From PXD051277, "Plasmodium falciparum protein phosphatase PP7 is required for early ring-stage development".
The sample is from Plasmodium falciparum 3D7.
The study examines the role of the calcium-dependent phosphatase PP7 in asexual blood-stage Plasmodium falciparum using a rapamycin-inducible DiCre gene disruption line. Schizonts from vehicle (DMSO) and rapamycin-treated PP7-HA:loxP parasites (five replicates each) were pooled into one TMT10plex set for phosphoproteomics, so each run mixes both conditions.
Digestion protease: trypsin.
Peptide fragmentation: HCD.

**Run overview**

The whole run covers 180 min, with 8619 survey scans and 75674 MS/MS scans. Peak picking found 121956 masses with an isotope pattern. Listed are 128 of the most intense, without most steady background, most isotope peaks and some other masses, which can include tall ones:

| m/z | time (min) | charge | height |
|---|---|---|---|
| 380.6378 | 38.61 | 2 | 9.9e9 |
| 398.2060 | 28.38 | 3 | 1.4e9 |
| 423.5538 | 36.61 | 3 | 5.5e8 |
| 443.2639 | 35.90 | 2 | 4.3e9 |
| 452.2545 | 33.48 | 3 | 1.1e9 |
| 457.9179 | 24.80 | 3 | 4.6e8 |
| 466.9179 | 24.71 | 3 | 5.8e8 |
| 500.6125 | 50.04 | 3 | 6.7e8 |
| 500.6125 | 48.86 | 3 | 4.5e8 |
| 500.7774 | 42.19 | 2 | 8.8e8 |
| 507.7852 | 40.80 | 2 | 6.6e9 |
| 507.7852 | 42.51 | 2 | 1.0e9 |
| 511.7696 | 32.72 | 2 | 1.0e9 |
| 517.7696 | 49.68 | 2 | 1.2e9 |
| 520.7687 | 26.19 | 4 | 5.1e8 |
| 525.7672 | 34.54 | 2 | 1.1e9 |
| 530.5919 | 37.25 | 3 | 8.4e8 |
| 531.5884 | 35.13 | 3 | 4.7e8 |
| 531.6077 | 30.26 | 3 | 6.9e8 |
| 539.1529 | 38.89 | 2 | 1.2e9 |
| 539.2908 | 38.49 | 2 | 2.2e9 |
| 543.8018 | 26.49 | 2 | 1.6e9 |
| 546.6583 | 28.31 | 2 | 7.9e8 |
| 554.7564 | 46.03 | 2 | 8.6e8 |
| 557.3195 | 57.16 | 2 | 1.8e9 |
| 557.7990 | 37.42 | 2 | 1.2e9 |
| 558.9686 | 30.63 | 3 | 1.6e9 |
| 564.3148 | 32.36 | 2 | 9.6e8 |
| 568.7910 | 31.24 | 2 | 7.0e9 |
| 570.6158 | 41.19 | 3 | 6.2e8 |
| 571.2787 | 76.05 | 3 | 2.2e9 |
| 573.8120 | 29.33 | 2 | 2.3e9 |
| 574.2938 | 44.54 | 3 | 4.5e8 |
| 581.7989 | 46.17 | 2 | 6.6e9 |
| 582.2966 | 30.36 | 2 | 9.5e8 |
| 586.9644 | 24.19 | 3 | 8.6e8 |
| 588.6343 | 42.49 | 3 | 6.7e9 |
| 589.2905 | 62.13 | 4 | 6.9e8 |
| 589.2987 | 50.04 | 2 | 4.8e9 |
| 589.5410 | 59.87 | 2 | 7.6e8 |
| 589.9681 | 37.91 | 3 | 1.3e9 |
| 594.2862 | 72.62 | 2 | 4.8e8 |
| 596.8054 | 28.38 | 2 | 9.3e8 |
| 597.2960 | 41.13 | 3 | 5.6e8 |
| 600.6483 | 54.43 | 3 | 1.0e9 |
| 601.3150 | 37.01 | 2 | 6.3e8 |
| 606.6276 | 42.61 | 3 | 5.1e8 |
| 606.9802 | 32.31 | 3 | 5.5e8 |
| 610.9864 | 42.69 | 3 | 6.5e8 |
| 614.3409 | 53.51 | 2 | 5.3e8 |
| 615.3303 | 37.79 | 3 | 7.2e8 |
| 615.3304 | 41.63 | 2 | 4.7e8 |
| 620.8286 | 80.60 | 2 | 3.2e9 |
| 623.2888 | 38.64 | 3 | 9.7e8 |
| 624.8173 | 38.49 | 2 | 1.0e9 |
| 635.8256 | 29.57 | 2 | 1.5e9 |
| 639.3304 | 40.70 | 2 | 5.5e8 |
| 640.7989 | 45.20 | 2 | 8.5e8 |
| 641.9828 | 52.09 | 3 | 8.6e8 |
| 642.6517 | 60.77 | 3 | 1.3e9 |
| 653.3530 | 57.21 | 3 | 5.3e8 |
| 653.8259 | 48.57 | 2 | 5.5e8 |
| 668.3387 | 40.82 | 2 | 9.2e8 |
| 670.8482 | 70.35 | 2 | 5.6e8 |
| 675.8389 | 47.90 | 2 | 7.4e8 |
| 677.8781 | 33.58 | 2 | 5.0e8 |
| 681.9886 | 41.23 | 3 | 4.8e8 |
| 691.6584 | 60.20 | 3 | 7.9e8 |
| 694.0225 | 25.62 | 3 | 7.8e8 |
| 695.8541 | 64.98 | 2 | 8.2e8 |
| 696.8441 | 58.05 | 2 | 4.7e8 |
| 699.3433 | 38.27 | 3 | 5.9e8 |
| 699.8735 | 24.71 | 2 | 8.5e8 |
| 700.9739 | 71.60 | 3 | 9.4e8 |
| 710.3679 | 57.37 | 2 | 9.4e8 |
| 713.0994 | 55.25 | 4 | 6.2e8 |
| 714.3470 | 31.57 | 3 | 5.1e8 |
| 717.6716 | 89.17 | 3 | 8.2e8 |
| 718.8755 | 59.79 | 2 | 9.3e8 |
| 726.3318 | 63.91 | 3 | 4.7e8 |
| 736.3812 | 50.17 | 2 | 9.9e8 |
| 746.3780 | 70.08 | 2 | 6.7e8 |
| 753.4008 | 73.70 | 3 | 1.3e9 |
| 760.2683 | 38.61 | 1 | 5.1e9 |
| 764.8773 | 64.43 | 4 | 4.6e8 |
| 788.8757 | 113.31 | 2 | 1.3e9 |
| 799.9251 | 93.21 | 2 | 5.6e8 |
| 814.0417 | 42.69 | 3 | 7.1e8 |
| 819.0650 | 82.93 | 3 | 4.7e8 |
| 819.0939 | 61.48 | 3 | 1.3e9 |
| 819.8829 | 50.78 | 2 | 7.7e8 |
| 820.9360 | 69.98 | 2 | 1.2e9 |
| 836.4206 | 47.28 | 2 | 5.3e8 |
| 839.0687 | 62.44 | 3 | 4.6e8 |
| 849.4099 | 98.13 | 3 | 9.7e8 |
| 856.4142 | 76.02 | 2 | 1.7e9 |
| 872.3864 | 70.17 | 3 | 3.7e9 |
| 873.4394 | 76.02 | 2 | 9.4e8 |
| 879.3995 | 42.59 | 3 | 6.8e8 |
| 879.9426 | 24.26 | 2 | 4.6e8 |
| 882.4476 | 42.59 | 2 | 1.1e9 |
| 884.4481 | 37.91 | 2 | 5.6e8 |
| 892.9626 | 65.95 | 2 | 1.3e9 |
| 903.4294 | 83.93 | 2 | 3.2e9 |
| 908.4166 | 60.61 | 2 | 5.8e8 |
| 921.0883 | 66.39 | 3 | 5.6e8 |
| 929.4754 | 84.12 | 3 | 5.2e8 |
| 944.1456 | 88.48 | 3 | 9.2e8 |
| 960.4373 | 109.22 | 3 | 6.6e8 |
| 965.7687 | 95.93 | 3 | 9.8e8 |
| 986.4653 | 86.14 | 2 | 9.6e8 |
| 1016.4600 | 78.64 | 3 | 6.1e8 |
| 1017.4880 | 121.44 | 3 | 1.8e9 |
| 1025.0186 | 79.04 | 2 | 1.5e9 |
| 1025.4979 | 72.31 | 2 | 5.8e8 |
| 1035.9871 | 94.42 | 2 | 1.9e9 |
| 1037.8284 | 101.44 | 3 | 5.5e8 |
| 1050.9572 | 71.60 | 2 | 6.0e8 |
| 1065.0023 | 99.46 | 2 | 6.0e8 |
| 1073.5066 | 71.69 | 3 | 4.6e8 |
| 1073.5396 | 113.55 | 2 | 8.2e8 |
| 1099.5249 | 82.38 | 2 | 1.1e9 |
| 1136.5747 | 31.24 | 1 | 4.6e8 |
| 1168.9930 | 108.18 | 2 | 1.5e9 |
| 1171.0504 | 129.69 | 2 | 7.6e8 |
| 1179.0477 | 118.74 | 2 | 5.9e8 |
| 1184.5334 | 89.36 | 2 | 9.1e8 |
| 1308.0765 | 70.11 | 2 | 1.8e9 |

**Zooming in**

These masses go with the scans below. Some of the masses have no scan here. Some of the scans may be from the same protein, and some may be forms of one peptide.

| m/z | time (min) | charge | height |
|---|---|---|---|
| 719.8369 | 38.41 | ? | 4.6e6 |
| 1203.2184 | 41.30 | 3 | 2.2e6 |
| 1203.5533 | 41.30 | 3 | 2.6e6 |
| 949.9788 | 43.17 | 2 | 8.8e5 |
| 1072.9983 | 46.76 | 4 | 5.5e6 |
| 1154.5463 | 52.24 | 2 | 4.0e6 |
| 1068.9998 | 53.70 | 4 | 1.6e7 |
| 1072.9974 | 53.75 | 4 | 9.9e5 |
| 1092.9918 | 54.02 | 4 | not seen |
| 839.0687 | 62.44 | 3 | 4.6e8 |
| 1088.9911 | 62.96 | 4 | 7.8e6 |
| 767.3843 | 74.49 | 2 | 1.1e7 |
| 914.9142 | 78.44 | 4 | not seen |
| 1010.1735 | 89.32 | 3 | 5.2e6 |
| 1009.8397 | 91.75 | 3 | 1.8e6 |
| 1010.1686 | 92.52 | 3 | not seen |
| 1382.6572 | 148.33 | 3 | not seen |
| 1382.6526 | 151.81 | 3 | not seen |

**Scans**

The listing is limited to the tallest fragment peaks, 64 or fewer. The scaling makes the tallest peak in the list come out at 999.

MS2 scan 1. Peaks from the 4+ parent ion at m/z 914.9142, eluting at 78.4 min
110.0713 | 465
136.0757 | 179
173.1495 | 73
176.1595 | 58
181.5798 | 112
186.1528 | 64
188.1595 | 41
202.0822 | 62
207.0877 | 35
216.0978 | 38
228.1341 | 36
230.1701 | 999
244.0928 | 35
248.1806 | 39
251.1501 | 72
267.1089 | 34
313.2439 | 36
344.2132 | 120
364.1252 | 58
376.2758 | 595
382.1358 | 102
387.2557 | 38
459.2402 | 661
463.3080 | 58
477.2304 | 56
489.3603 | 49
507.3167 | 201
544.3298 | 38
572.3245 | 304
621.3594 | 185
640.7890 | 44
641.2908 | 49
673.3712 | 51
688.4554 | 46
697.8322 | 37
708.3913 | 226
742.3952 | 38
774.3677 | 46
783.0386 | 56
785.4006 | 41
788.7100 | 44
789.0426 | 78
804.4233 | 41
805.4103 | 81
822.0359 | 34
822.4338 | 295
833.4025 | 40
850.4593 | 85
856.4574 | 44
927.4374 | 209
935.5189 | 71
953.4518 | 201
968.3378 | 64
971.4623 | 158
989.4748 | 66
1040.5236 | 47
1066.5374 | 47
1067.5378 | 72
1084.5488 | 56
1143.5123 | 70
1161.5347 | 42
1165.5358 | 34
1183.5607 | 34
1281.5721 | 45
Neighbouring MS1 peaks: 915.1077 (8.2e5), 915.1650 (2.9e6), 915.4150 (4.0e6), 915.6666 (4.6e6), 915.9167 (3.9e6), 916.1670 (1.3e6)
Matches: none found

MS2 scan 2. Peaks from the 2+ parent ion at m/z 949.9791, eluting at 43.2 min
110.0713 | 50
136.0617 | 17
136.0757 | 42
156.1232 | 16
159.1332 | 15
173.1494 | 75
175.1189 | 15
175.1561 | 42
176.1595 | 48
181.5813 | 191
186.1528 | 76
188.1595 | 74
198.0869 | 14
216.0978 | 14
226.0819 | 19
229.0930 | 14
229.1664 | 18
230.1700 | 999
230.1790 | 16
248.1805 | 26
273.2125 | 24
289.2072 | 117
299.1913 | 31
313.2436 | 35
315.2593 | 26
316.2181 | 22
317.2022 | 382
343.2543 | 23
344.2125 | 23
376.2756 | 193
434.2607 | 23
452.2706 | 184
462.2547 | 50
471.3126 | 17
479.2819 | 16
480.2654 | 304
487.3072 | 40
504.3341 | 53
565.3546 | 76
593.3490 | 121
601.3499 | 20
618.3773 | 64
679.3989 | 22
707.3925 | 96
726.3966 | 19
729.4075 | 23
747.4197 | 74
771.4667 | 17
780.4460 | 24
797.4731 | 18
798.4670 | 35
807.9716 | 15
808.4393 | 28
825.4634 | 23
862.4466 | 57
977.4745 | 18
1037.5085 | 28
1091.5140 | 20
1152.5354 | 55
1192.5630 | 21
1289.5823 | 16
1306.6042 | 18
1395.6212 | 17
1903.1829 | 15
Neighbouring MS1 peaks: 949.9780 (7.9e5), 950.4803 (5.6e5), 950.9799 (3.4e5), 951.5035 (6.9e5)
Matches: {"[+229.1629]-SYINTNDDENQK[+229.1629]": "99%"}
Protein: Uncharacterized protein (PF3D7_0402400, Q8I202)
Peak identities: 230.17 -> intact tag, 317.20 -> b(1), 480.27 -> b(2), 376.28 -> y(1), 452.27 -> a(2), 593.35 -> b(3), 289.21 -> a(1), 707.39 -> b(4), 565.35 -> a(3), 747.42 -> y(4), 618.38 -> y(3), 862.45 -> y(5), 1152.54 -> b(8), 504.33 -> y(2), 462.25 -> b(2)-H2O, 136.08 -> immonium Y, 487.31 -> y(2)-NH3, 1037.51 -> b(7), 808.44 -> b(5), 780.45 -> a(5), 729.41 -> y(4)-H2O, 679.40 -> a(4), 1192.56 -> y(8), 1091.51 -> y(7), 601.35 -> y(3)-NH3, 977.47 -> y(6), 1306.60 -> y(9), 1395.62 -> b(10), 1289.58 -> y(9)-NH3, 216.10 -> internal NT, 198.09 -> internal NT-H2O

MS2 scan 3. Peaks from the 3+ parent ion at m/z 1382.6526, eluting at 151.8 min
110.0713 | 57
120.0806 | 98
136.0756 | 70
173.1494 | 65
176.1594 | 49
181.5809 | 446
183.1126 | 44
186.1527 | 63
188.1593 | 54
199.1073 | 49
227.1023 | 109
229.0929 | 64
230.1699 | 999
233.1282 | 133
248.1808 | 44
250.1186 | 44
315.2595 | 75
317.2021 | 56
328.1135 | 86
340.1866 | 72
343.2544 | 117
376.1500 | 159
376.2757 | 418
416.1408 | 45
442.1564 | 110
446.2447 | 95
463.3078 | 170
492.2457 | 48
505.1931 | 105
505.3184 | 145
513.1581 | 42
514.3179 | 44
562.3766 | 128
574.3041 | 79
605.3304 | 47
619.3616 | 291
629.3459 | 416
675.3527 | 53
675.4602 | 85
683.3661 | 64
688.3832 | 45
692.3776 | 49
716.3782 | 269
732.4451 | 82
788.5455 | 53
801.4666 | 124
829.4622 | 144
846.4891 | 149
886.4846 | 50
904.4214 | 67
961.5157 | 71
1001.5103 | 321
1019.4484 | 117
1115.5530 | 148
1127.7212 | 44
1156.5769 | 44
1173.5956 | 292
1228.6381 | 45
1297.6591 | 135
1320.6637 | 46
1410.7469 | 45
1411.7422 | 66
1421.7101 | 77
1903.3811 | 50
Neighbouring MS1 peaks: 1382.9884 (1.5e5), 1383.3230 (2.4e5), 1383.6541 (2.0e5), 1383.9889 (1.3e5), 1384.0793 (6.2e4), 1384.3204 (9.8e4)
Matches: {"[+229.1629]-LGNDSIGDNIS[+79.9663]IVDFNGENNVEVTFPDDNINEK[+229.1629]": "98%"}
Protein: Uncharacterized protein (PF3D7_0402400, Q8I202)
Peak identities: 230.17 -> intact tag, 376.28 -> y(1), 629.35 -> b(4), 1001.51 -> b(8), 1173.60 -> y(8), 619.36 -> y(3), 716.38 -> b(5), 846.49 -> y(5), 1115.55 -> b(9), 505.32 -> y(2), 829.46 -> b(6), 1297.66 -> b(11)-H3PO4, 801.47 -> a(6), 343.25 -> b(1), 442.16 -> internal PDDN, 120.08 -> immonium F, 328.11 -> internal PDD, 732.45 -> y(4), 1421.71 -> y(10), 315.26 -> a(1), 961.52 -> y(6), 1411.74 -> b(12)-H3PO4 isotope, 229.09 -> internal NN, 886.48 -> b(7), 1320.66 -> y(9), 1410.75 -> b(12)-H3PO4, 1228.64 -> b(10), 688.38 -> a(5), 514.32 -> b(3), 1156.58 -> y(8)-NH3

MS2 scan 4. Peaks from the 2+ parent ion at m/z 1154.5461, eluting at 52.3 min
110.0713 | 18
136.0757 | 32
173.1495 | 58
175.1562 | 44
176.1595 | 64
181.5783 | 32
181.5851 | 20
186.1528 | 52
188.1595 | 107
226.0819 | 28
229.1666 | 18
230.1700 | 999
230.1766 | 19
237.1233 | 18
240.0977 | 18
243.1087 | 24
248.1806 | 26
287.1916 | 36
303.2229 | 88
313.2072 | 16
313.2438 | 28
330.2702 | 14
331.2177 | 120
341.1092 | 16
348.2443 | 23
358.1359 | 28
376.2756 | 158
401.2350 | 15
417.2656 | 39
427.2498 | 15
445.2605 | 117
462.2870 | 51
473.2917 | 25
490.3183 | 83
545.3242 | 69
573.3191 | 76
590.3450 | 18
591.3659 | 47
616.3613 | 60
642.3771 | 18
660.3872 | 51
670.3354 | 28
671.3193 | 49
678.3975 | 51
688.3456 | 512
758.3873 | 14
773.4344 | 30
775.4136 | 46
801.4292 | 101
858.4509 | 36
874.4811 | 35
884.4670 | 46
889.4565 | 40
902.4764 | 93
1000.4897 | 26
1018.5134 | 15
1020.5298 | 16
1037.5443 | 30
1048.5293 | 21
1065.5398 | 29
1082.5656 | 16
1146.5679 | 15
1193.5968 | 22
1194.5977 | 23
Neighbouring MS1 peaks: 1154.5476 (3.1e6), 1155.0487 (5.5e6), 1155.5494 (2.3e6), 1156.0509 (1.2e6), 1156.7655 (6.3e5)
Matches: {"[+229.1629]-TNQDLTYQQNDS[+79.9663]TNK[+229.1629]": "95%"}
Protein: Uncharacterized protein (PF3D7_1251800, Q8I4R6)
Peak identities: 230.17 -> intact tag, 688.35 -> b(4), 376.28 -> y(1), 331.22 -> b(1), 445.26 -> b(2), 801.43 -> b(5), 902.48 -> b(6), 303.22 -> a(1), 490.32 -> y(2), 573.32 -> b(3), 545.32 -> a(3), 660.39 -> y(4)-H3PO4, 671.32 -> b(4)-NH3, 591.37 -> y(3), 884.47 -> b(6)-H2O, 775.41 -> y(5)-H3PO4, 889.46 -> y(6)-H3PO4, 417.27 -> a(2), 874.48 -> a(6), 136.08 -> immonium Y, 773.43 -> a(5), 1037.54 -> a(7), 1065.54 -> b(7), 670.34 -> b(4)-H2O, 358.14 -> internal NQD, 473.29 -> y(2)-NH3, 243.11 -> internal NQ, 1194.60 -> b(8) isotope, 1193.60 -> b(8), 427.25 -> b(2)-H2O

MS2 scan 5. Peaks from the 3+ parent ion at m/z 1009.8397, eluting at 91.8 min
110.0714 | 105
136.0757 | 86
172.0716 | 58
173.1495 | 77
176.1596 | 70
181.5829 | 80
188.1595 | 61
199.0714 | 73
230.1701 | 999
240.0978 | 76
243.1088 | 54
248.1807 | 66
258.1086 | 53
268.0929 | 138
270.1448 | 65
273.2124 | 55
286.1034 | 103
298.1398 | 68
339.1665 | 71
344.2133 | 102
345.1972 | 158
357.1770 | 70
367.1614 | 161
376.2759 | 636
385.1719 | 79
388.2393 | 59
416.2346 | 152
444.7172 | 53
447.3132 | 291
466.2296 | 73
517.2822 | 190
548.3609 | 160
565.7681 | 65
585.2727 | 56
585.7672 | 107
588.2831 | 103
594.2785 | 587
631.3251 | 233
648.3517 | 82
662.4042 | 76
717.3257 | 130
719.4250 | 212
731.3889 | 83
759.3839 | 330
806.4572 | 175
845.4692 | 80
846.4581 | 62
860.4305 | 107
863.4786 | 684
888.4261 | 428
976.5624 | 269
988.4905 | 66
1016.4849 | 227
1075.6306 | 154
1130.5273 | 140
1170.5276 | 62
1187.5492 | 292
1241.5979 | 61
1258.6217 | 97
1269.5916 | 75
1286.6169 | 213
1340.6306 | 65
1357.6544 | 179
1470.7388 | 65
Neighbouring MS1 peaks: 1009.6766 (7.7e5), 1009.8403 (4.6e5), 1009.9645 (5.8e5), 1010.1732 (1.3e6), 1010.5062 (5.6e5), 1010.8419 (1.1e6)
Matches: {"[+229.1629]-DATNQEQNGVALS[+79.9663]SEVVIGSGNTAK[+229.1629]": "80%", "[+229.1629]-DATNQEQNGVALSS[+79.9663]EVVIGSGNTAK[+229.1629]": "20%"}
Same sequence; the site is what is uncertain.
Protein: DnaJ protein, putative (PF3D7_1473200, Q8IKA6)
Peak identities (first sequence): 230.17 -> intact tag, 863.48 -> y(7), 376.28 -> y(1), 888.43 -> b(6), 759.38 -> b(5), 1187.55 -> b(9), 447.31 -> y(2), 976.56 -> y(8), 631.33 -> b(4), 1016.48 -> b(7), 1286.62 -> b(10), 719.43 -> y(5), 517.28 -> b(3), 1357.65 -> b(11), 806.46 -> y(6), 548.36 -> y(3), 345.20 -> b(1), 1075.63 -> y(9), 416.23 -> b(2), 1130.53 -> b(8), 860.43 -> a(6), 1258.62 -> a(10), 731.39 -> a(5), 845.47 -> y(7)-H2O, 240.10 -> internal QE-H2O, 662.40 -> y(4), 1269.59 -> b(10)-NH3, 988.49 -> a(7), 1340.63 -> b(11)-NH3, 1470.74 -> b(12), 846.46 -> y(7)-NH3, 1170.53 -> b(9)-NH3, 388.24 -> a(2), 172.07 -> internal NG, 243.11 -> internal NQ, 258.11 -> internal QE

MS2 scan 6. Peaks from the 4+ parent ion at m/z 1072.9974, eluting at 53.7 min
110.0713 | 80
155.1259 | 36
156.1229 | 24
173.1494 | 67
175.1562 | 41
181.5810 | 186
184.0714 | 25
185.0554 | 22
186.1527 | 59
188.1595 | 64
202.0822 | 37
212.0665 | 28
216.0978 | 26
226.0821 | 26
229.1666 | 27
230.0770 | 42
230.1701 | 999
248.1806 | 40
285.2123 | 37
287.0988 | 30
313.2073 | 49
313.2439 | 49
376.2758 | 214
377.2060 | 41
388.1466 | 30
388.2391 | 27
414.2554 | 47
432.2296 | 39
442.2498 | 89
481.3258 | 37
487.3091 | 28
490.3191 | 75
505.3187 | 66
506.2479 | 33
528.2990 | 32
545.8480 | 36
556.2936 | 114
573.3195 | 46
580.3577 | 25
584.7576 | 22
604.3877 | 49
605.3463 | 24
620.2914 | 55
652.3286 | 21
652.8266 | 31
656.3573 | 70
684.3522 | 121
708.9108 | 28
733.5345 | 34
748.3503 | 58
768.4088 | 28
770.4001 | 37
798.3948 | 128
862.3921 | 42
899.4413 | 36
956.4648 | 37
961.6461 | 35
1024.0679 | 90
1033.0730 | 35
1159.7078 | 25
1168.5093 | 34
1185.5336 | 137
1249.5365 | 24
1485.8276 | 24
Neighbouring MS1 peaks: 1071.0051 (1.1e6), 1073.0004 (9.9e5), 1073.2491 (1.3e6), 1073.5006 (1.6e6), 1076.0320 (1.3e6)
Matches: {"[+229.1629]-M[+15.9949]ENQNTGNDVNSGNSENAEK[+229.1629]S[+79.9663]EQS[+79.9663]EK[+229.1629]VEK[+229.1629]": "30%", "[+229.1629]-M[+15.9949]ENQNTGNDVNS[+79.9663]GNSENAEK[+229.1629]SEQS[+79.9663]EK[+229.1629]VEK[+229.1629]": "25%", "[+229.1629]-M[+15.9949]ENQNTGNDVNSGNS[+79.9663]ENAEK[+229.1629]SEQS[+79.9663]EK[+229.1629]VEK[+229.1629]": "25%"}
Same sequence; the site is what is uncertain.
Protein: DnaJ protein, putative (PF3D7_1473200, Q8IKA6)
Peak identities (first sequence): 230.17 -> intact tag, 376.28 -> y(1), 1185.53 -> b(9)-CH4SO, 798.39 -> b(5)-CH4SO, 684.35 -> b(4)-CH4SO, 556.29 -> b(3)-CH4SO, 442.25 -> b(2)-CH4SO, 505.32 -> y(2), 748.35 -> b(4), 620.29 -> b(3), 604.39 -> y(3), 862.39 -> b(5), 377.21 -> b(1), 956.46 -> b(7)-CH4SO, 481.33 -> y(4)++, 899.44 -> b(6)-CH4SO, 545.85 -> y(5)++, 961.65 -> y(4), 506.25 -> b(2), 487.31 -> y(2)-H2O, 708.91 -> y(8)-H3PO4++, 1159.71 -> y(6)-H3PO4, 580.36 -> y(6)-H3PO4++, 1249.54 -> b(9)

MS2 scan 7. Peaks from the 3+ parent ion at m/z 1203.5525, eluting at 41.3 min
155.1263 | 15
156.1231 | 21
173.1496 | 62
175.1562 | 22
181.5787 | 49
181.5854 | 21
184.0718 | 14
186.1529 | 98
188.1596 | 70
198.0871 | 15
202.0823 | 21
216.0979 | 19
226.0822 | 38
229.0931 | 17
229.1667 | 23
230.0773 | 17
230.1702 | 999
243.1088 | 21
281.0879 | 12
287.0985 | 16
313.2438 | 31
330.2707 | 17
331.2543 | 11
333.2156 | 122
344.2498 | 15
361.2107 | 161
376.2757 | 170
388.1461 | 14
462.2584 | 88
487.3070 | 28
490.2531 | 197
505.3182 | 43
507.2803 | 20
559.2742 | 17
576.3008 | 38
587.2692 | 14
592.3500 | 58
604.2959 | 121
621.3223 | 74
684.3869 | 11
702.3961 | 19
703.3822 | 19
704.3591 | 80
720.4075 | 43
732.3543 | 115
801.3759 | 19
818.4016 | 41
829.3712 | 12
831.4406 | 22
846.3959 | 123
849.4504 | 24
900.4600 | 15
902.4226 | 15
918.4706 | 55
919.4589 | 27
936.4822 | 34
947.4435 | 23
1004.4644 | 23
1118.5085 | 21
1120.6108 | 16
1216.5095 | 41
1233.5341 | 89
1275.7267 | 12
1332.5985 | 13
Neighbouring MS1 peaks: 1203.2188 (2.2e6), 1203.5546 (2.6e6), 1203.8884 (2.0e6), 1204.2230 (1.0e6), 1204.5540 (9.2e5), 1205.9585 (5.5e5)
Matches: {"[+229.1629]-MENQNTGNDVNSGNSENAEK[+229.1629]S[+79.9663]EQSEK[+229.1629] isolated at M+1": "50%", "[+229.1629]-MENQNTGNDVNS[+79.9663]GNSENAEK[+229.1629]SEQSEK[+229.1629] isolated at M+1": "25%", "[+229.1629]-MENQNTGNDVNSGNS[+79.9663]ENAEK[+229.1629]SEQSEK[+229.1629] isolated at M+1": "25%"}
Same sequence; the site is what is uncertain.
Protein: DnaJ protein, putative (PF3D7_1473200, Q8IKA6)
Peak identities (first sequence): 230.17 -> intact tag, 490.25 -> b(2), 376.28 -> y(1), 361.21 -> b(1), 846.40 -> b(5), 333.22 -> a(1), 604.30 -> b(3), 732.35 -> b(4), 1233.53 -> b(9), 462.26 -> a(2), 704.36 -> a(4), 592.35 -> y(3), 918.47 -> y(6)-H3PO4, 505.32 -> y(2), 720.41 -> y(4), 1216.51 -> b(9)-NH3, 818.40 -> a(5), 576.30 -> a(3), 487.31 -> y(2)-H2O, 849.45 -> y(5), 947.44 -> b(6), 1004.46 -> b(7), 831.44 -> y(5)-H2O, 202.08 -> internal NS, 243.11 -> internal NQ, 1118.51 -> b(8), 702.40 -> y(4)-H2O, 216.10 -> internal NT, 703.38 -> y(4)-NH3, 230.08 -> internal ND, 287.10 -> internal GND, 198.09 -> internal NT-H2O, 184.07 -> internal NS-H2O, 388.15 -> internal TGND, 587.27 -> b(3)-NH3, 1332.60 -> b(10), 1275.73 -> y(7)-H3PO4, 829.37 -> b(5)-NH3

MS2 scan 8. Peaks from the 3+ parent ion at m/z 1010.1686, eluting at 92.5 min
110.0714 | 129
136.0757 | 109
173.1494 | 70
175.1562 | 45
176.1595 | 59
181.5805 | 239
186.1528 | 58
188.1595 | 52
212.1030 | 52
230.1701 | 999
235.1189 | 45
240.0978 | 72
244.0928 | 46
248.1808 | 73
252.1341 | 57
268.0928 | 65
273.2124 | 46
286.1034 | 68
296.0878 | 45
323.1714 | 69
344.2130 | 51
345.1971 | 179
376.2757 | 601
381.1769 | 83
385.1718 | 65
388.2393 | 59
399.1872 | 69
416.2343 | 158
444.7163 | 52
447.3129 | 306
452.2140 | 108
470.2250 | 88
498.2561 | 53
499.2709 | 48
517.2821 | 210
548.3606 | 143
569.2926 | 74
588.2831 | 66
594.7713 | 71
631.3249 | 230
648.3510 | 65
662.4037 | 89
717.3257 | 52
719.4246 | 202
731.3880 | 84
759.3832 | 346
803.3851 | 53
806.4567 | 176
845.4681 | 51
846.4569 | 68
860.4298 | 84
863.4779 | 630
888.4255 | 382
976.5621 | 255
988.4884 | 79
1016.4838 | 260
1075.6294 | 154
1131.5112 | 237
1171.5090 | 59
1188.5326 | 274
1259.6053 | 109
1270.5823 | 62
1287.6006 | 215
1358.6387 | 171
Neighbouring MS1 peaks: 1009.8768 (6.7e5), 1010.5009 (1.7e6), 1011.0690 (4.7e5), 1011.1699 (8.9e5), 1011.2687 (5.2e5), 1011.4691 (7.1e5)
Matches: {"[+229.1629]-DATNQEQN[+0.9840]GVALS[+79.9663]SEVVIGSGNTAK[+229.1629]": "90%"}
Protein: DnaJ protein, putative (PF3D7_1473200, Q8IKA6)
Peak identities: 230.17 -> intact tag, 863.48 -> y(7), 376.28 -> y(1), 888.43 -> b(6), 759.38 -> b(5), 447.31 -> y(2), 1188.53 -> b(9), 1016.48 -> b(7), 976.56 -> y(8), 1131.51 -> b(8), 631.32 -> b(4), 1287.60 -> b(10), 517.28 -> b(3), 719.42 -> y(5), 345.20 -> b(1), 806.46 -> y(6), 1358.64 -> b(11), 416.23 -> b(2), 1075.63 -> y(9), 548.36 -> y(3), 1259.61 -> a(10), 662.40 -> y(4), 731.39 -> a(5), 860.43 -> a(6), 988.49 -> a(7), 846.46 -> y(7)-NH3, 1270.58 -> b(10)-NH3, 1171.51 -> b(9)-NH3, 388.24 -> a(2), 845.47 -> y(7)-H2O, 499.27 -> b(3)-H2O, 244.09 -> internal QN[+0.9840]

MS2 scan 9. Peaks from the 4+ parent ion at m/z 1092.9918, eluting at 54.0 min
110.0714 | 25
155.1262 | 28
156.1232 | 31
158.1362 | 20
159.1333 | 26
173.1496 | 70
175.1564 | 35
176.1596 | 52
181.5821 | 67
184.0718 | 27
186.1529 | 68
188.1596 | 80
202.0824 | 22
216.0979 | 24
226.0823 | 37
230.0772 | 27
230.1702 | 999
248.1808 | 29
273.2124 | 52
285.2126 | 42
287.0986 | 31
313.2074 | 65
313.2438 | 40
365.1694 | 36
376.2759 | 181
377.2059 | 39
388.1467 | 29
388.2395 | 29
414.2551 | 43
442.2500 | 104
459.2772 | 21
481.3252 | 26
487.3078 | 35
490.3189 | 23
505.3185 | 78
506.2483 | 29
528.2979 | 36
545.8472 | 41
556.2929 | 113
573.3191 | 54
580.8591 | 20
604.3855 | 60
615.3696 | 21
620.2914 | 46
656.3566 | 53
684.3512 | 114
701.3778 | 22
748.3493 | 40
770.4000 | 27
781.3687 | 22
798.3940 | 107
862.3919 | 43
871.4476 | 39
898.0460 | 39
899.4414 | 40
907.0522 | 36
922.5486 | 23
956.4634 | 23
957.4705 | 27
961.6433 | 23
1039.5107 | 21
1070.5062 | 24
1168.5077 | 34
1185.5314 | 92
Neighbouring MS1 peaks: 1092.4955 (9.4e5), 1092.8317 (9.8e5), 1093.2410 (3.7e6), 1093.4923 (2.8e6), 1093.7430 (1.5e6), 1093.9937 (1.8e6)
Matches: {"[+229.1629]-M[+15.9949]ENQNT[+79.9663]GNDVNS[+79.9663]GNSENAEK[+229.1629]SEQS[+79.9663]EK[+229.1629]VEK[+229.1629]": "10%", "[+229.1629]-M[+15.9949]ENQNT[+79.9663]GNDVNSGNSENAEK[+229.1629]S[+79.9663]EQS[+79.9663]EK[+229.1629]VEK[+229.1629]": "10%", "[+229.1629]-M[+15.9949]ENQNT[+79.9663]GNDVNS[+79.9663]GNS[+79.9663]ENAEK[+229.1629]SEQSEK[+229.1629]VEK[+229.1629]": "10%", "[+229.1629]-M[+15.9949]ENQNT[+79.9663]GNDVNSGNS[+79.9663]ENAEK[+229.1629]SEQS[+79.9663]EK[+229.1629]VEK[+229.1629]": "10%"}
Same sequence; the site is what is uncertain.
Protein: DnaJ protein, putative (PF3D7_1473200, Q8IKA6), if the peptide is right
Peak identities (first sequence): 230.17 -> intact tag, 376.28 -> y(1), 684.35 -> b(4)-CH4SO, 556.29 -> b(3)-CH4SO, 798.39 -> b(5)-CH4SO, 442.25 -> b(2)-CH4SO, 505.32 -> y(2), 604.39 -> y(3), 620.29 -> b(3), 862.39 -> b(5), 545.85 -> y(5)++, 748.35 -> b(4), 377.21 -> b(1), 487.31 -> y(2)-H2O, 506.25 -> b(2), 481.33 -> y(4)++, 961.64 -> y(4)

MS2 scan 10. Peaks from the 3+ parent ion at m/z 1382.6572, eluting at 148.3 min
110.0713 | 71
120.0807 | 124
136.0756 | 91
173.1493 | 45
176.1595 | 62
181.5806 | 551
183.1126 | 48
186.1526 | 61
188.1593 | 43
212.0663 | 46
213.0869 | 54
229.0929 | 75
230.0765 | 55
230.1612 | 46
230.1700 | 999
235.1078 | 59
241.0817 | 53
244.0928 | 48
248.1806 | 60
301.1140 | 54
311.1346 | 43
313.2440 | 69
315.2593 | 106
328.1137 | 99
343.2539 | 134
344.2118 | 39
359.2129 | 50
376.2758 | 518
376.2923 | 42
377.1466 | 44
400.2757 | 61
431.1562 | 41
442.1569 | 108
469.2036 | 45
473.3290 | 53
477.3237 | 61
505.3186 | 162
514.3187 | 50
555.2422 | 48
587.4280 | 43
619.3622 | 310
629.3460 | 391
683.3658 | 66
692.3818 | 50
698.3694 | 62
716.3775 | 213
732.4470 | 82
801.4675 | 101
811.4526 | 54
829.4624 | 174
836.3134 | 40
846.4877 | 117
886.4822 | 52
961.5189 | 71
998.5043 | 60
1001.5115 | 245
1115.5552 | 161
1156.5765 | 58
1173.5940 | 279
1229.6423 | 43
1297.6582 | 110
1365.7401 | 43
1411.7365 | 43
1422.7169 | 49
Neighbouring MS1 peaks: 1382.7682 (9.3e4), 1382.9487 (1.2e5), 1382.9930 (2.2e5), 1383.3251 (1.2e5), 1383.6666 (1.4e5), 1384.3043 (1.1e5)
The same precursor as scan 3, but 3 min earlier. Shared peaks include that scan's b(9), y(1), y(2), y(3), y(4), y(5), y(6) and y(8).
Matches: {"[+229.1629]-LGNDSIGDNIS[+79.9663]IVDFNGENNVEVTFPDDNINEK[+229.1629]": "80%", "[+229.1629]-LGNDSIGDNISIVDFNGENNVEVT[+79.9663]FPDDNINEK[+229.1629]": "20%"}
Same sequence; the site is what is uncertain.
Protein: Uncharacterized protein (PF3D7_0402400, Q8I202)
Peak identities (first sequence): 230.17 -> intact tag, 376.28 -> y(1), 629.35 -> b(4), 619.36 -> y(3), 1173.59 -> y(8), 1001.51 -> b(8), 716.38 -> b(5), 829.46 -> b(6), 505.32 -> y(2), 1115.56 -> b(9), 343.25 -> b(1), 120.08 -> immonium F, 846.49 -> y(5), 1297.66 -> b(11)-H3PO4, 442.16 -> internal PDDN, 315.26 -> a(1), 801.47 -> a(6), 328.11 -> internal PDD, 732.45 -> y(4), 229.09 -> internal NN, 961.52 -> y(6), 698.37 -> b(5)-H2O, 400.28 -> b(2), 1156.58 -> y(8)-NH3, 230.08 -> internal ND, 213.09 -> internal PD, 811.45 -> b(6)-H2O, 301.11 -> internal NGE, 886.48 -> b(7), 514.32 -> b(3), 244.09 -> internal EN, 555.24 -> internal PDDNI, 377.15 -> internal DFN

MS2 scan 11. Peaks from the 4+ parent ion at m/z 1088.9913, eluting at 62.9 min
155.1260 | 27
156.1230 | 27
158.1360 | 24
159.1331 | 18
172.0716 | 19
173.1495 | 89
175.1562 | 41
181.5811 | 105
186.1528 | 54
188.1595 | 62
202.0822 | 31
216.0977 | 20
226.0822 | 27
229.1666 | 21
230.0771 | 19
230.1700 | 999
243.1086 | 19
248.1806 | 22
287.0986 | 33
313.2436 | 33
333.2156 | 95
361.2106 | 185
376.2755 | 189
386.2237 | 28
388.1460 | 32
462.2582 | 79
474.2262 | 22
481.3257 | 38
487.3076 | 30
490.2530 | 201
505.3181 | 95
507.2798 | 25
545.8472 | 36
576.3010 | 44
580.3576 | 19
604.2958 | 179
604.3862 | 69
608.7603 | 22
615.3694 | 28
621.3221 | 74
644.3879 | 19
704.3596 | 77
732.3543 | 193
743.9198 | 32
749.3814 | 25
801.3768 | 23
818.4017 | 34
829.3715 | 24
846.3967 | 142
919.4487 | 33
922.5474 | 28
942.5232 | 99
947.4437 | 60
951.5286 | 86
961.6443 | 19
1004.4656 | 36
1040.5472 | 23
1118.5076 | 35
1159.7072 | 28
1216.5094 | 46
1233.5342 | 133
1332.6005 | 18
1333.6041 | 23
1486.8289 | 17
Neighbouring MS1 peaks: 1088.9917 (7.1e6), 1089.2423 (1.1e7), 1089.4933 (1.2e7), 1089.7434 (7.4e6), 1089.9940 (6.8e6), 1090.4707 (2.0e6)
Matches: {"[+229.1629]-MENQNTGNDVNS[+79.9663]GNS[+79.9663]ENAEK[+229.1629]SEQS[+79.9663]EK[+229.1629]VEK[+229.1629]": "40%", "[+229.1629]-MENQNTGNDVNS[+79.9663]GNSENAEK[+229.1629]S[+79.9663]EQS[+79.9663]EK[+229.1629]VEK[+229.1629]": "30%", "[+229.1629]-MENQNTGNDVNSGNS[+79.9663]ENAEK[+229.1629]S[+79.9663]EQS[+79.9663]EK[+229.1629]VEK[+229.1629]": "25%"}
Same sequence; the site is what is uncertain.
Protein: DnaJ protein, putative (PF3D7_1473200, Q8IKA6)
Peak identities (first sequence): 230.17 -> intact tag, 490.25 -> b(2), 732.35 -> b(4), 376.28 -> y(1), 361.21 -> b(1), 604.30 -> b(3), 846.40 -> b(5), 1233.53 -> b(9), 333.22 -> a(1), 505.32 -> y(2), 462.26 -> a(2), 704.36 -> a(4), 604.39 -> y(3), 947.44 -> b(6), 1216.51 -> b(9)-NH3, 576.30 -> a(3), 481.33 -> y(4)++, 545.85 -> y(5)++, 1004.47 -> b(7), 1118.51 -> b(8), 818.40 -> a(5), 287.10 -> internal GND, 919.45 -> a(6), 388.15 -> internal TGND, 202.08 -> internal ND-CO, 487.31 -> y(2)-H2O, 1159.71 -> y(6)-H3PO4, 749.38 -> y(8)-NH3++, 829.37 -> b(5)-NH3, 1333.60 -> b(10) isotope, 216.10 -> internal NT, 644.39 -> y(7)-H3PO4++, 580.36 -> y(6)-H3PO4++, 230.08 -> internal ND, 172.07 -> internal GN, 243.11 -> internal NQ, 961.64 -> y(4), 1332.60 -> b(10)

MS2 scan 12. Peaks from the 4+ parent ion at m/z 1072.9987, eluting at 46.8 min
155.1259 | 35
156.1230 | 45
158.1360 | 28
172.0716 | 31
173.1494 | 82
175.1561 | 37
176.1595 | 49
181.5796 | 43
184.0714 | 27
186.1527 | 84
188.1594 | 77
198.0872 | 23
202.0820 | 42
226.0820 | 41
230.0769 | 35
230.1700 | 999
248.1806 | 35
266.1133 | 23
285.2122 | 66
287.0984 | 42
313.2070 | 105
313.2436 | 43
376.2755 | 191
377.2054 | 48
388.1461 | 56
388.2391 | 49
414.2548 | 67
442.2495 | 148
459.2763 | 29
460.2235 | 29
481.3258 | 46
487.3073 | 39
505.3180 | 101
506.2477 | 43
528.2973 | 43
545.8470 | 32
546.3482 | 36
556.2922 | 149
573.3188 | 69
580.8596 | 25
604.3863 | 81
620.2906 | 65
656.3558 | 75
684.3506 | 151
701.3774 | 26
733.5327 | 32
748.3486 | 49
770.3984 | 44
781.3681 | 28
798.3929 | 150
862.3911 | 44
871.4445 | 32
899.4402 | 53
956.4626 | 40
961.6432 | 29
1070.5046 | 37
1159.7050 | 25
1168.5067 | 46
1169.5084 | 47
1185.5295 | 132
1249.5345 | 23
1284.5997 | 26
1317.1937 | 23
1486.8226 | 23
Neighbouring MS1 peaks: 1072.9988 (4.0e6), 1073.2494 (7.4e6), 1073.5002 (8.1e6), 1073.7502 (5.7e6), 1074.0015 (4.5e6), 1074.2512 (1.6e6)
Matches: {"[+229.1629]-M[+15.9949]ENQNTGNDVNSGNSENAEK[+229.1629]S[+79.9663]EQS[+79.9663]EK[+229.1629]VEK[+229.1629]": "20%", "[+229.1629]-M[+15.9949]ENQNTGNDVNS[+79.9663]GNSENAEK[+229.1629]SEQS[+79.9663]EK[+229.1629]VEK[+229.1629]": "20%", "[+229.1629]-M[+15.9949]ENQNTGNDVNSGNS[+79.9663]ENAEK[+229.1629]SEQS[+79.9663]EK[+229.1629]VEK[+229.1629]": "20%", "[+229.1629]-M[+15.9949]ENQNTGNDVNS[+79.9663]GNS[+79.9663]ENAEK[+229.1629]SEQSEK[+229.1629]VEK[+229.1629]": "10%"}
Same sequence; the site is what is uncertain.
Protein: DnaJ protein, putative (PF3D7_1473200, Q8IKA6), if the peptide is right
Peak identities (first sequence): 230.17 -> intact tag, 376.28 -> y(1), 684.35 -> b(4)-CH4SO, 798.39 -> b(5)-CH4SO, 556.29 -> b(3)-CH4SO, 442.25 -> b(2)-CH4SO, 1185.53 -> b(9)-CH4SO, 505.32 -> y(2), 604.39 -> y(3), 620.29 -> b(3), 899.44 -> b(6)-CH4SO, 748.35 -> b(4), 377.21 -> b(1), 481.33 -> y(4)++, 862.39 -> b(5), 506.25 -> b(2), 956.46 -> b(7)-CH4SO, 487.31 -> y(2)-H2O, 1070.50 -> b(8)-CH4SO, 546.35 -> y(5)++ isotope, 545.85 -> y(5)++, 961.64 -> y(4), 1284.60 -> b(10)-CH4SO, 1159.71 -> y(6)-H3PO4, 1249.53 -> b(9)

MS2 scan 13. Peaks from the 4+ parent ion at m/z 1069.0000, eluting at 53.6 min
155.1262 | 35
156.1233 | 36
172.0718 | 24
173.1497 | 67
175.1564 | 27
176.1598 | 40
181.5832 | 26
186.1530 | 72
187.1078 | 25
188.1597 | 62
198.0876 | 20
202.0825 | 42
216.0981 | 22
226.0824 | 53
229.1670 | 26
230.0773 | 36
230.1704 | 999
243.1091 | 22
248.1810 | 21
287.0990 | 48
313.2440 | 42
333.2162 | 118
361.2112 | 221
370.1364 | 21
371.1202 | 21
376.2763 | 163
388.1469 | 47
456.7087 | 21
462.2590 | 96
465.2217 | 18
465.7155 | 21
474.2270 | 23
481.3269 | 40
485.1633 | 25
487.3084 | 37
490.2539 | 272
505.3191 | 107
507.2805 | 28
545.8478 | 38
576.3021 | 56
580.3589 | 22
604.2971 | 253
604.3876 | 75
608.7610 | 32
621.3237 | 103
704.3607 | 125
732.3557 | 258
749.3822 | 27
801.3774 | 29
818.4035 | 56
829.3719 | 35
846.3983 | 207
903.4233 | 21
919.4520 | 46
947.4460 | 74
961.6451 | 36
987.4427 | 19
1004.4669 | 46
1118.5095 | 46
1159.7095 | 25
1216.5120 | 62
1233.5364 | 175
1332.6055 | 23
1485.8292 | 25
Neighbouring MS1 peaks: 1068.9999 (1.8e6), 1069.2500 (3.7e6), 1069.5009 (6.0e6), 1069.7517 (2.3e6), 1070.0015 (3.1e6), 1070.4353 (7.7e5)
Matches: {"[+229.1629]-MENQNTGNDVNS[+79.9663]GNSENAEK[+229.1629]SEQS[+79.9663]EK[+229.1629]VEK[+229.1629]": "35%", "[+229.1629]-MENQNTGNDVNSGNSENAEK[+229.1629]S[+79.9663]EQS[+79.9663]EK[+229.1629]VEK[+229.1629]": "30%", "[+229.1629]-MENQNTGNDVNSGNS[+79.9663]ENAEK[+229.1629]SEQS[+79.9663]EK[+229.1629]VEK[+229.1629]": "30%"}
Same sequence; the site is what is uncertain.
Protein: DnaJ protein, putative (PF3D7_1473200, Q8IKA6)
Peak identities (first sequence): 230.17 -> intact tag, 490.25 -> b(2), 732.36 -> b(4), 604.30 -> b(3), 361.21 -> b(1), 846.40 -> b(5), 1233.54 -> b(9), 376.28 -> y(1), 704.36 -> a(4), 333.22 -> a(1), 505.32 -> y(2), 462.26 -> a(2), 604.39 -> y(3), 947.45 -> b(6), 1216.51 -> b(9)-NH3, 818.40 -> a(5), 576.30 -> a(3), 287.10 -> internal GND, 388.15 -> internal TGND, 1004.47 -> b(7), 1118.51 -> b(8), 919.45 -> a(6), 202.08 -> internal NS, 481.33 -> y(4)++, 545.85 -> y(5)++, 487.31 -> y(2)-H2O, 230.08 -> internal ND, 961.65 -> y(4), 829.37 -> b(5)-NH3, 749.38 -> y(8)-NH3++, 1159.71 -> y(6)-H3PO4, 172.07 -> internal GN, 1332.61 -> b(10), 580.36 -> y(6)-H3PO4++, 216.10 -> internal NT, 243.11 -> internal NQ, 198.09 -> internal NT-H2O, 987.44 -> b(7)-NH3

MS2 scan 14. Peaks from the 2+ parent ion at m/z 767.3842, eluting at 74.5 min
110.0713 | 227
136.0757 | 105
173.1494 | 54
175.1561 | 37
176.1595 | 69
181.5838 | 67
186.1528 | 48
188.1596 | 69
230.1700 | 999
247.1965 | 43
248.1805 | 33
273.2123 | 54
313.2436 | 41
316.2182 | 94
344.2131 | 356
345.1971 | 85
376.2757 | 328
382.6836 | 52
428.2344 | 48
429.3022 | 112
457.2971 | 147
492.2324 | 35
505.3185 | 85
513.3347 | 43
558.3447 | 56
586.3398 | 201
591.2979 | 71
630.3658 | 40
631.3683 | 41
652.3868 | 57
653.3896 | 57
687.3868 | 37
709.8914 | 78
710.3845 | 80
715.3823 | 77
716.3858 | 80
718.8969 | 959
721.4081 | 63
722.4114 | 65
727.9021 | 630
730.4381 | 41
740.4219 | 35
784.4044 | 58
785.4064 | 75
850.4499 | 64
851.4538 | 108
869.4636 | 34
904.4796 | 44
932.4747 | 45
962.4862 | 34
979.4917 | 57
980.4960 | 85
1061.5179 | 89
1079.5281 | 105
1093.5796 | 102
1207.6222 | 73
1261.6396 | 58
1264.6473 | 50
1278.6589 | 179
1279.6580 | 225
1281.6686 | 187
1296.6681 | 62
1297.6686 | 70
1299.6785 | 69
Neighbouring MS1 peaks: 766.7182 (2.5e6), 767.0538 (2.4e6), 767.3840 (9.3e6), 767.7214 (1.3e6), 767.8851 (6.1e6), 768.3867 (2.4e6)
Matches: {"[+229.1629]-NLEES[+79.9663]FEK[+229.1629]": "98%"}
Protein: Uncharacterized protein (PF3D7_0402400, Q8I202)
Peak identities: 230.17 -> intact tag, 344.21 -> b(1), 376.28 -> y(1), 586.34 -> b(3), 457.30 -> b(2), 429.30 -> a(2), 316.22 -> a(1), 505.32 -> y(2), 715.38 -> b(4), 850.45 -> y(5)-H3PO4, 721.41 -> y(4)-H3PO4, 784.40 -> b(5)-H3PO4, 979.49 -> y(6)-H3PO4, 652.39 -> y(3), 558.34 -> a(3), 687.39 -> a(4)

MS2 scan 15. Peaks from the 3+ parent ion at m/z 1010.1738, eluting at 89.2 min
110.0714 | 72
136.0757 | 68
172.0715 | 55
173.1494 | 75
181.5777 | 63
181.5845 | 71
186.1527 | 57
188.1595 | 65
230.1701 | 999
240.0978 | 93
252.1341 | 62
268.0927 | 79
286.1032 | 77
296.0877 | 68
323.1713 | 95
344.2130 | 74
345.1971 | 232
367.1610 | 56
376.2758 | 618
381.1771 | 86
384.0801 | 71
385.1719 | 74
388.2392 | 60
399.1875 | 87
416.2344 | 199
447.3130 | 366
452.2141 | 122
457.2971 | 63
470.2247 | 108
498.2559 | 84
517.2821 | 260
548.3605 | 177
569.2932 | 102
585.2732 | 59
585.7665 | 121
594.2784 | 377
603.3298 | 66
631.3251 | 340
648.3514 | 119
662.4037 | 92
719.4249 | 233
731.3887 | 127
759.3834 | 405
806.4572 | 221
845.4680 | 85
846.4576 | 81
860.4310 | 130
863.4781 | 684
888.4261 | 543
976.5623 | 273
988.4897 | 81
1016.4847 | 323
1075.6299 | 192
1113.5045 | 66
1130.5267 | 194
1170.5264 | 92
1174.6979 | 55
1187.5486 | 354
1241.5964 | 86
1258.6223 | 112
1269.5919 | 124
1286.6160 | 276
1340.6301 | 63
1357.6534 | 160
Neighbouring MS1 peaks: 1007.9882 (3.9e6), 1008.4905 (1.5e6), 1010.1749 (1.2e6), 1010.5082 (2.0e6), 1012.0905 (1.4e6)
Matches: {"[+229.1629]-DATNQEQNGVALS[+79.9663]SEVVIGSGNTAK[+229.1629] isolated at M+1": "55%", "[+229.1629]-DATNQEQNGVALSS[+79.9663]EVVIGSGNTAK[+229.1629] isolated at M+1": "40%"}
Same sequence; the site is what is uncertain.
Protein: DnaJ protein, putative (PF3D7_1473200, Q8IKA6)
Peak identities (first sequence): 230.17 -> intact tag, 863.48 -> y(7), 376.28 -> y(1), 888.43 -> b(6), 759.38 -> b(5), 447.31 -> y(2), 1187.55 -> b(9), 631.33 -> b(4), 1016.48 -> b(7), 1286.62 -> b(10), 976.56 -> y(8), 517.28 -> b(3), 719.42 -> y(5), 345.20 -> b(1), 806.46 -> y(6), 416.23 -> b(2), 1130.53 -> b(8), 1075.63 -> y(9), 548.36 -> y(3), 1357.65 -> b(11), 860.43 -> a(6), 731.39 -> a(5), 1269.59 -> b(10)-NH3, 1258.62 -> a(10), 662.40 -> y(4), 1170.53 -> b(9)-NH3, 845.47 -> y(7)-H2O, 988.49 -> a(7), 846.46 -> y(7)-NH3, 384.08 -> internal S[+79.9663]SE, 603.33 -> a(4), 1113.50 -> b(8)-NH3, 1340.63 -> b(11)-NH3, 388.24 -> a(2), 172.07 -> internal NG, 1174.70 -> y(10)

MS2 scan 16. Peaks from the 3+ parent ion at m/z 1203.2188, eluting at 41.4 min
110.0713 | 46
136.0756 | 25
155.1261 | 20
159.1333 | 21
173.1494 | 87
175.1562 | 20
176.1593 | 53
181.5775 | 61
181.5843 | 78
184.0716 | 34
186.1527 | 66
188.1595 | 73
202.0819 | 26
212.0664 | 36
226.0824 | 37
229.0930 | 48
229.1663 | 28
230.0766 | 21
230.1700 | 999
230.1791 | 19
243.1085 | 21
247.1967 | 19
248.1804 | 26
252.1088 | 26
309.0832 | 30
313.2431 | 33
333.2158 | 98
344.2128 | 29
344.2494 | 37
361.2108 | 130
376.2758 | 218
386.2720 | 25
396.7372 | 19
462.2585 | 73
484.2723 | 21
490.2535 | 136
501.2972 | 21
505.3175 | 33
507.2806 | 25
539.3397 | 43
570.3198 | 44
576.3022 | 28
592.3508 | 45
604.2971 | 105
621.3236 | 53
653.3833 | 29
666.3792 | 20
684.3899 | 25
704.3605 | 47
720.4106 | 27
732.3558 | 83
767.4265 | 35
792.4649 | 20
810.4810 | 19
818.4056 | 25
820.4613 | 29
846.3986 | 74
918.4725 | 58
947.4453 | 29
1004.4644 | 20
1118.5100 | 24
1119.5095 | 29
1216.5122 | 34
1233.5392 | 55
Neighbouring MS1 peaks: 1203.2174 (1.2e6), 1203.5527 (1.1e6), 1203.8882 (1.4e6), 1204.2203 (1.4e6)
Matches: {"[+229.1629]-MENQNTGNDVNSGNSENAEK[+229.1629]S[+79.9663]EQSEK[+229.1629]": "80%", "[+229.1629]-MENQNTGNDVNSGNS[+79.9663]ENAEK[+229.1629]SEQSEK[+229.1629]": "10%", "[+229.1629]-MENQNTGNDVNS[+79.9663]GNSENAEK[+229.1629]SEQSEK[+229.1629]": "5%"}
Same sequence; the site is what is uncertain.
Protein: DnaJ protein, putative (PF3D7_1473200, Q8IKA6)
Peak identities (first sequence): 230.17 -> intact tag, 376.28 -> y(1), 490.25 -> b(2), 361.21 -> b(1), 604.30 -> b(3), 333.22 -> a(1), 732.36 -> b(4), 846.40 -> b(5), 462.26 -> a(2), 918.47 -> y(6)-H3PO4, 1233.54 -> b(9), 704.36 -> a(4), 592.35 -> y(3), 1216.51 -> b(9)-NH3, 505.32 -> y(2), 1119.51 -> b(8) isotope, 947.45 -> b(6), 576.30 -> a(3), 720.41 -> y(4), 818.41 -> a(5), 1118.51 -> b(8), 1004.46 -> b(7)

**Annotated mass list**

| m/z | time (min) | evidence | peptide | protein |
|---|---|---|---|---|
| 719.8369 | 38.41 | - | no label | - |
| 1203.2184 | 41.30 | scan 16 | [+229.1629]-MENQNTGNDVNSGNSENAEK[+229.1629]S[+79.9663]EQSEK[+229.1629] (site uncertain) | DnaJ protein, putative (Q8IKA6) |
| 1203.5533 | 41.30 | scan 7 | [+229.1629]-MENQNTGNDVNSGNSENAEK[+229.1629]S[+79.9663]EQSEK[+229.1629] isolated at M+1 (site uncertain) | DnaJ protein, putative (Q8IKA6) |
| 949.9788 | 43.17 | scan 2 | [+229.1629]-SYINTNDDENQK[+229.1629] | Uncharacterized protein (Q8I202) |
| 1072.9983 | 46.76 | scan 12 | [+229.1629]-M[+15.9949]ENQNTGNDVNSGNSENAEK[+229.1629]S[+79.9663]EQS[+79.9663]EK[+229.1629]VEK[+229.1629] (only a guess) | DnaJ protein, putative (Q8IKA6), if the peptide is right |
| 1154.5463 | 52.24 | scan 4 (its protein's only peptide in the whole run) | [+229.1629]-TNQDLTYQQNDS[+79.9663]TNK[+229.1629] | Uncharacterized protein (Q8I4R6) (rests on one peptide) |
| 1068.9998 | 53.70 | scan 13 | [+229.1629]-MENQNTGNDVNS[+79.9663]GNSENAEK[+229.1629]SEQS[+79.9663]EK[+229.1629]VEK[+229.1629] (site uncertain) | DnaJ protein, putative (Q8IKA6) |
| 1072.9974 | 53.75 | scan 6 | [+229.1629]-M[+15.9949]ENQNTGNDVNSGNSENAEK[+229.1629]S[+79.9663]EQS[+79.9663]EK[+229.1629]VEK[+229.1629] (site uncertain) | DnaJ protein, putative (Q8IKA6) |
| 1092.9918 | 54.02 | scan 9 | [+229.1629]-M[+15.9949]ENQNT[+79.9663]GNDVNS[+79.9663]GNSENAEK[+229.1629]SEQS[+79.9663]EK[+229.1629]VEK[+229.1629] (only a guess) | DnaJ protein, putative (Q8IKA6), if the peptide is right |
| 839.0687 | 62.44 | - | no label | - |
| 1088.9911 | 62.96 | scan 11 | [+229.1629]-MENQNTGNDVNS[+79.9663]GNS[+79.9663]ENAEK[+229.1629]SEQS[+79.9663]EK[+229.1629]VEK[+229.1629] (site uncertain) | DnaJ protein, putative (Q8IKA6) |
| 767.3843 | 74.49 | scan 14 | [+229.1629]-NLEES[+79.9663]FEK[+229.1629] | Uncharacterized protein (Q8I202) |
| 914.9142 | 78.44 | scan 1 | no label | - |
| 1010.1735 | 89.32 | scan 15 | [+229.1629]-DATNQEQNGVALS[+79.9663]SEVVIGSGNTAK[+229.1629] isolated at M+1 (site uncertain) | DnaJ protein, putative (Q8IKA6) |
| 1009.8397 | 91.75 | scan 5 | [+229.1629]-DATNQEQNGVALS[+79.9663]SEVVIGSGNTAK[+229.1629] (site uncertain) | DnaJ protein, putative (Q8IKA6) |
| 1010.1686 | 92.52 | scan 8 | [+229.1629]-DATNQEQN[+0.9840]GVALS[+79.9663]SEVVIGSGNTAK[+229.1629] | DnaJ protein, putative (Q8IKA6) |
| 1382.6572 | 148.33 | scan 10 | [+229.1629]-LGNDSIGDNIS[+79.9663]IVDFNGENNVEVTFPDDNINEK[+229.1629] (site uncertain) | Uncharacterized protein (Q8I202) |
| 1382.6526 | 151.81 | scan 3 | [+229.1629]-LGNDSIGDNIS[+79.9663]IVDFNGENNVEVTFPDDNINEK[+229.1629] | Uncharacterized protein (Q8I202) |

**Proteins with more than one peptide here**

- Scans 2, 3, 10 and 14: 3 peptides of Uncharacterized protein (PF3D7_0402400, Q8I202). These scans cover residues 96-103, 122-154 and 166-177 of its 254 residues.
- Scans 5, 6, 7, 8, 11, 13, 15 and 16: 3 peptides of DnaJ protein, putative (PF3D7_1473200, Q8IKA6). These scans cover residues 55-108 of its 454 residues. Scans 9 and 12 may belong here too.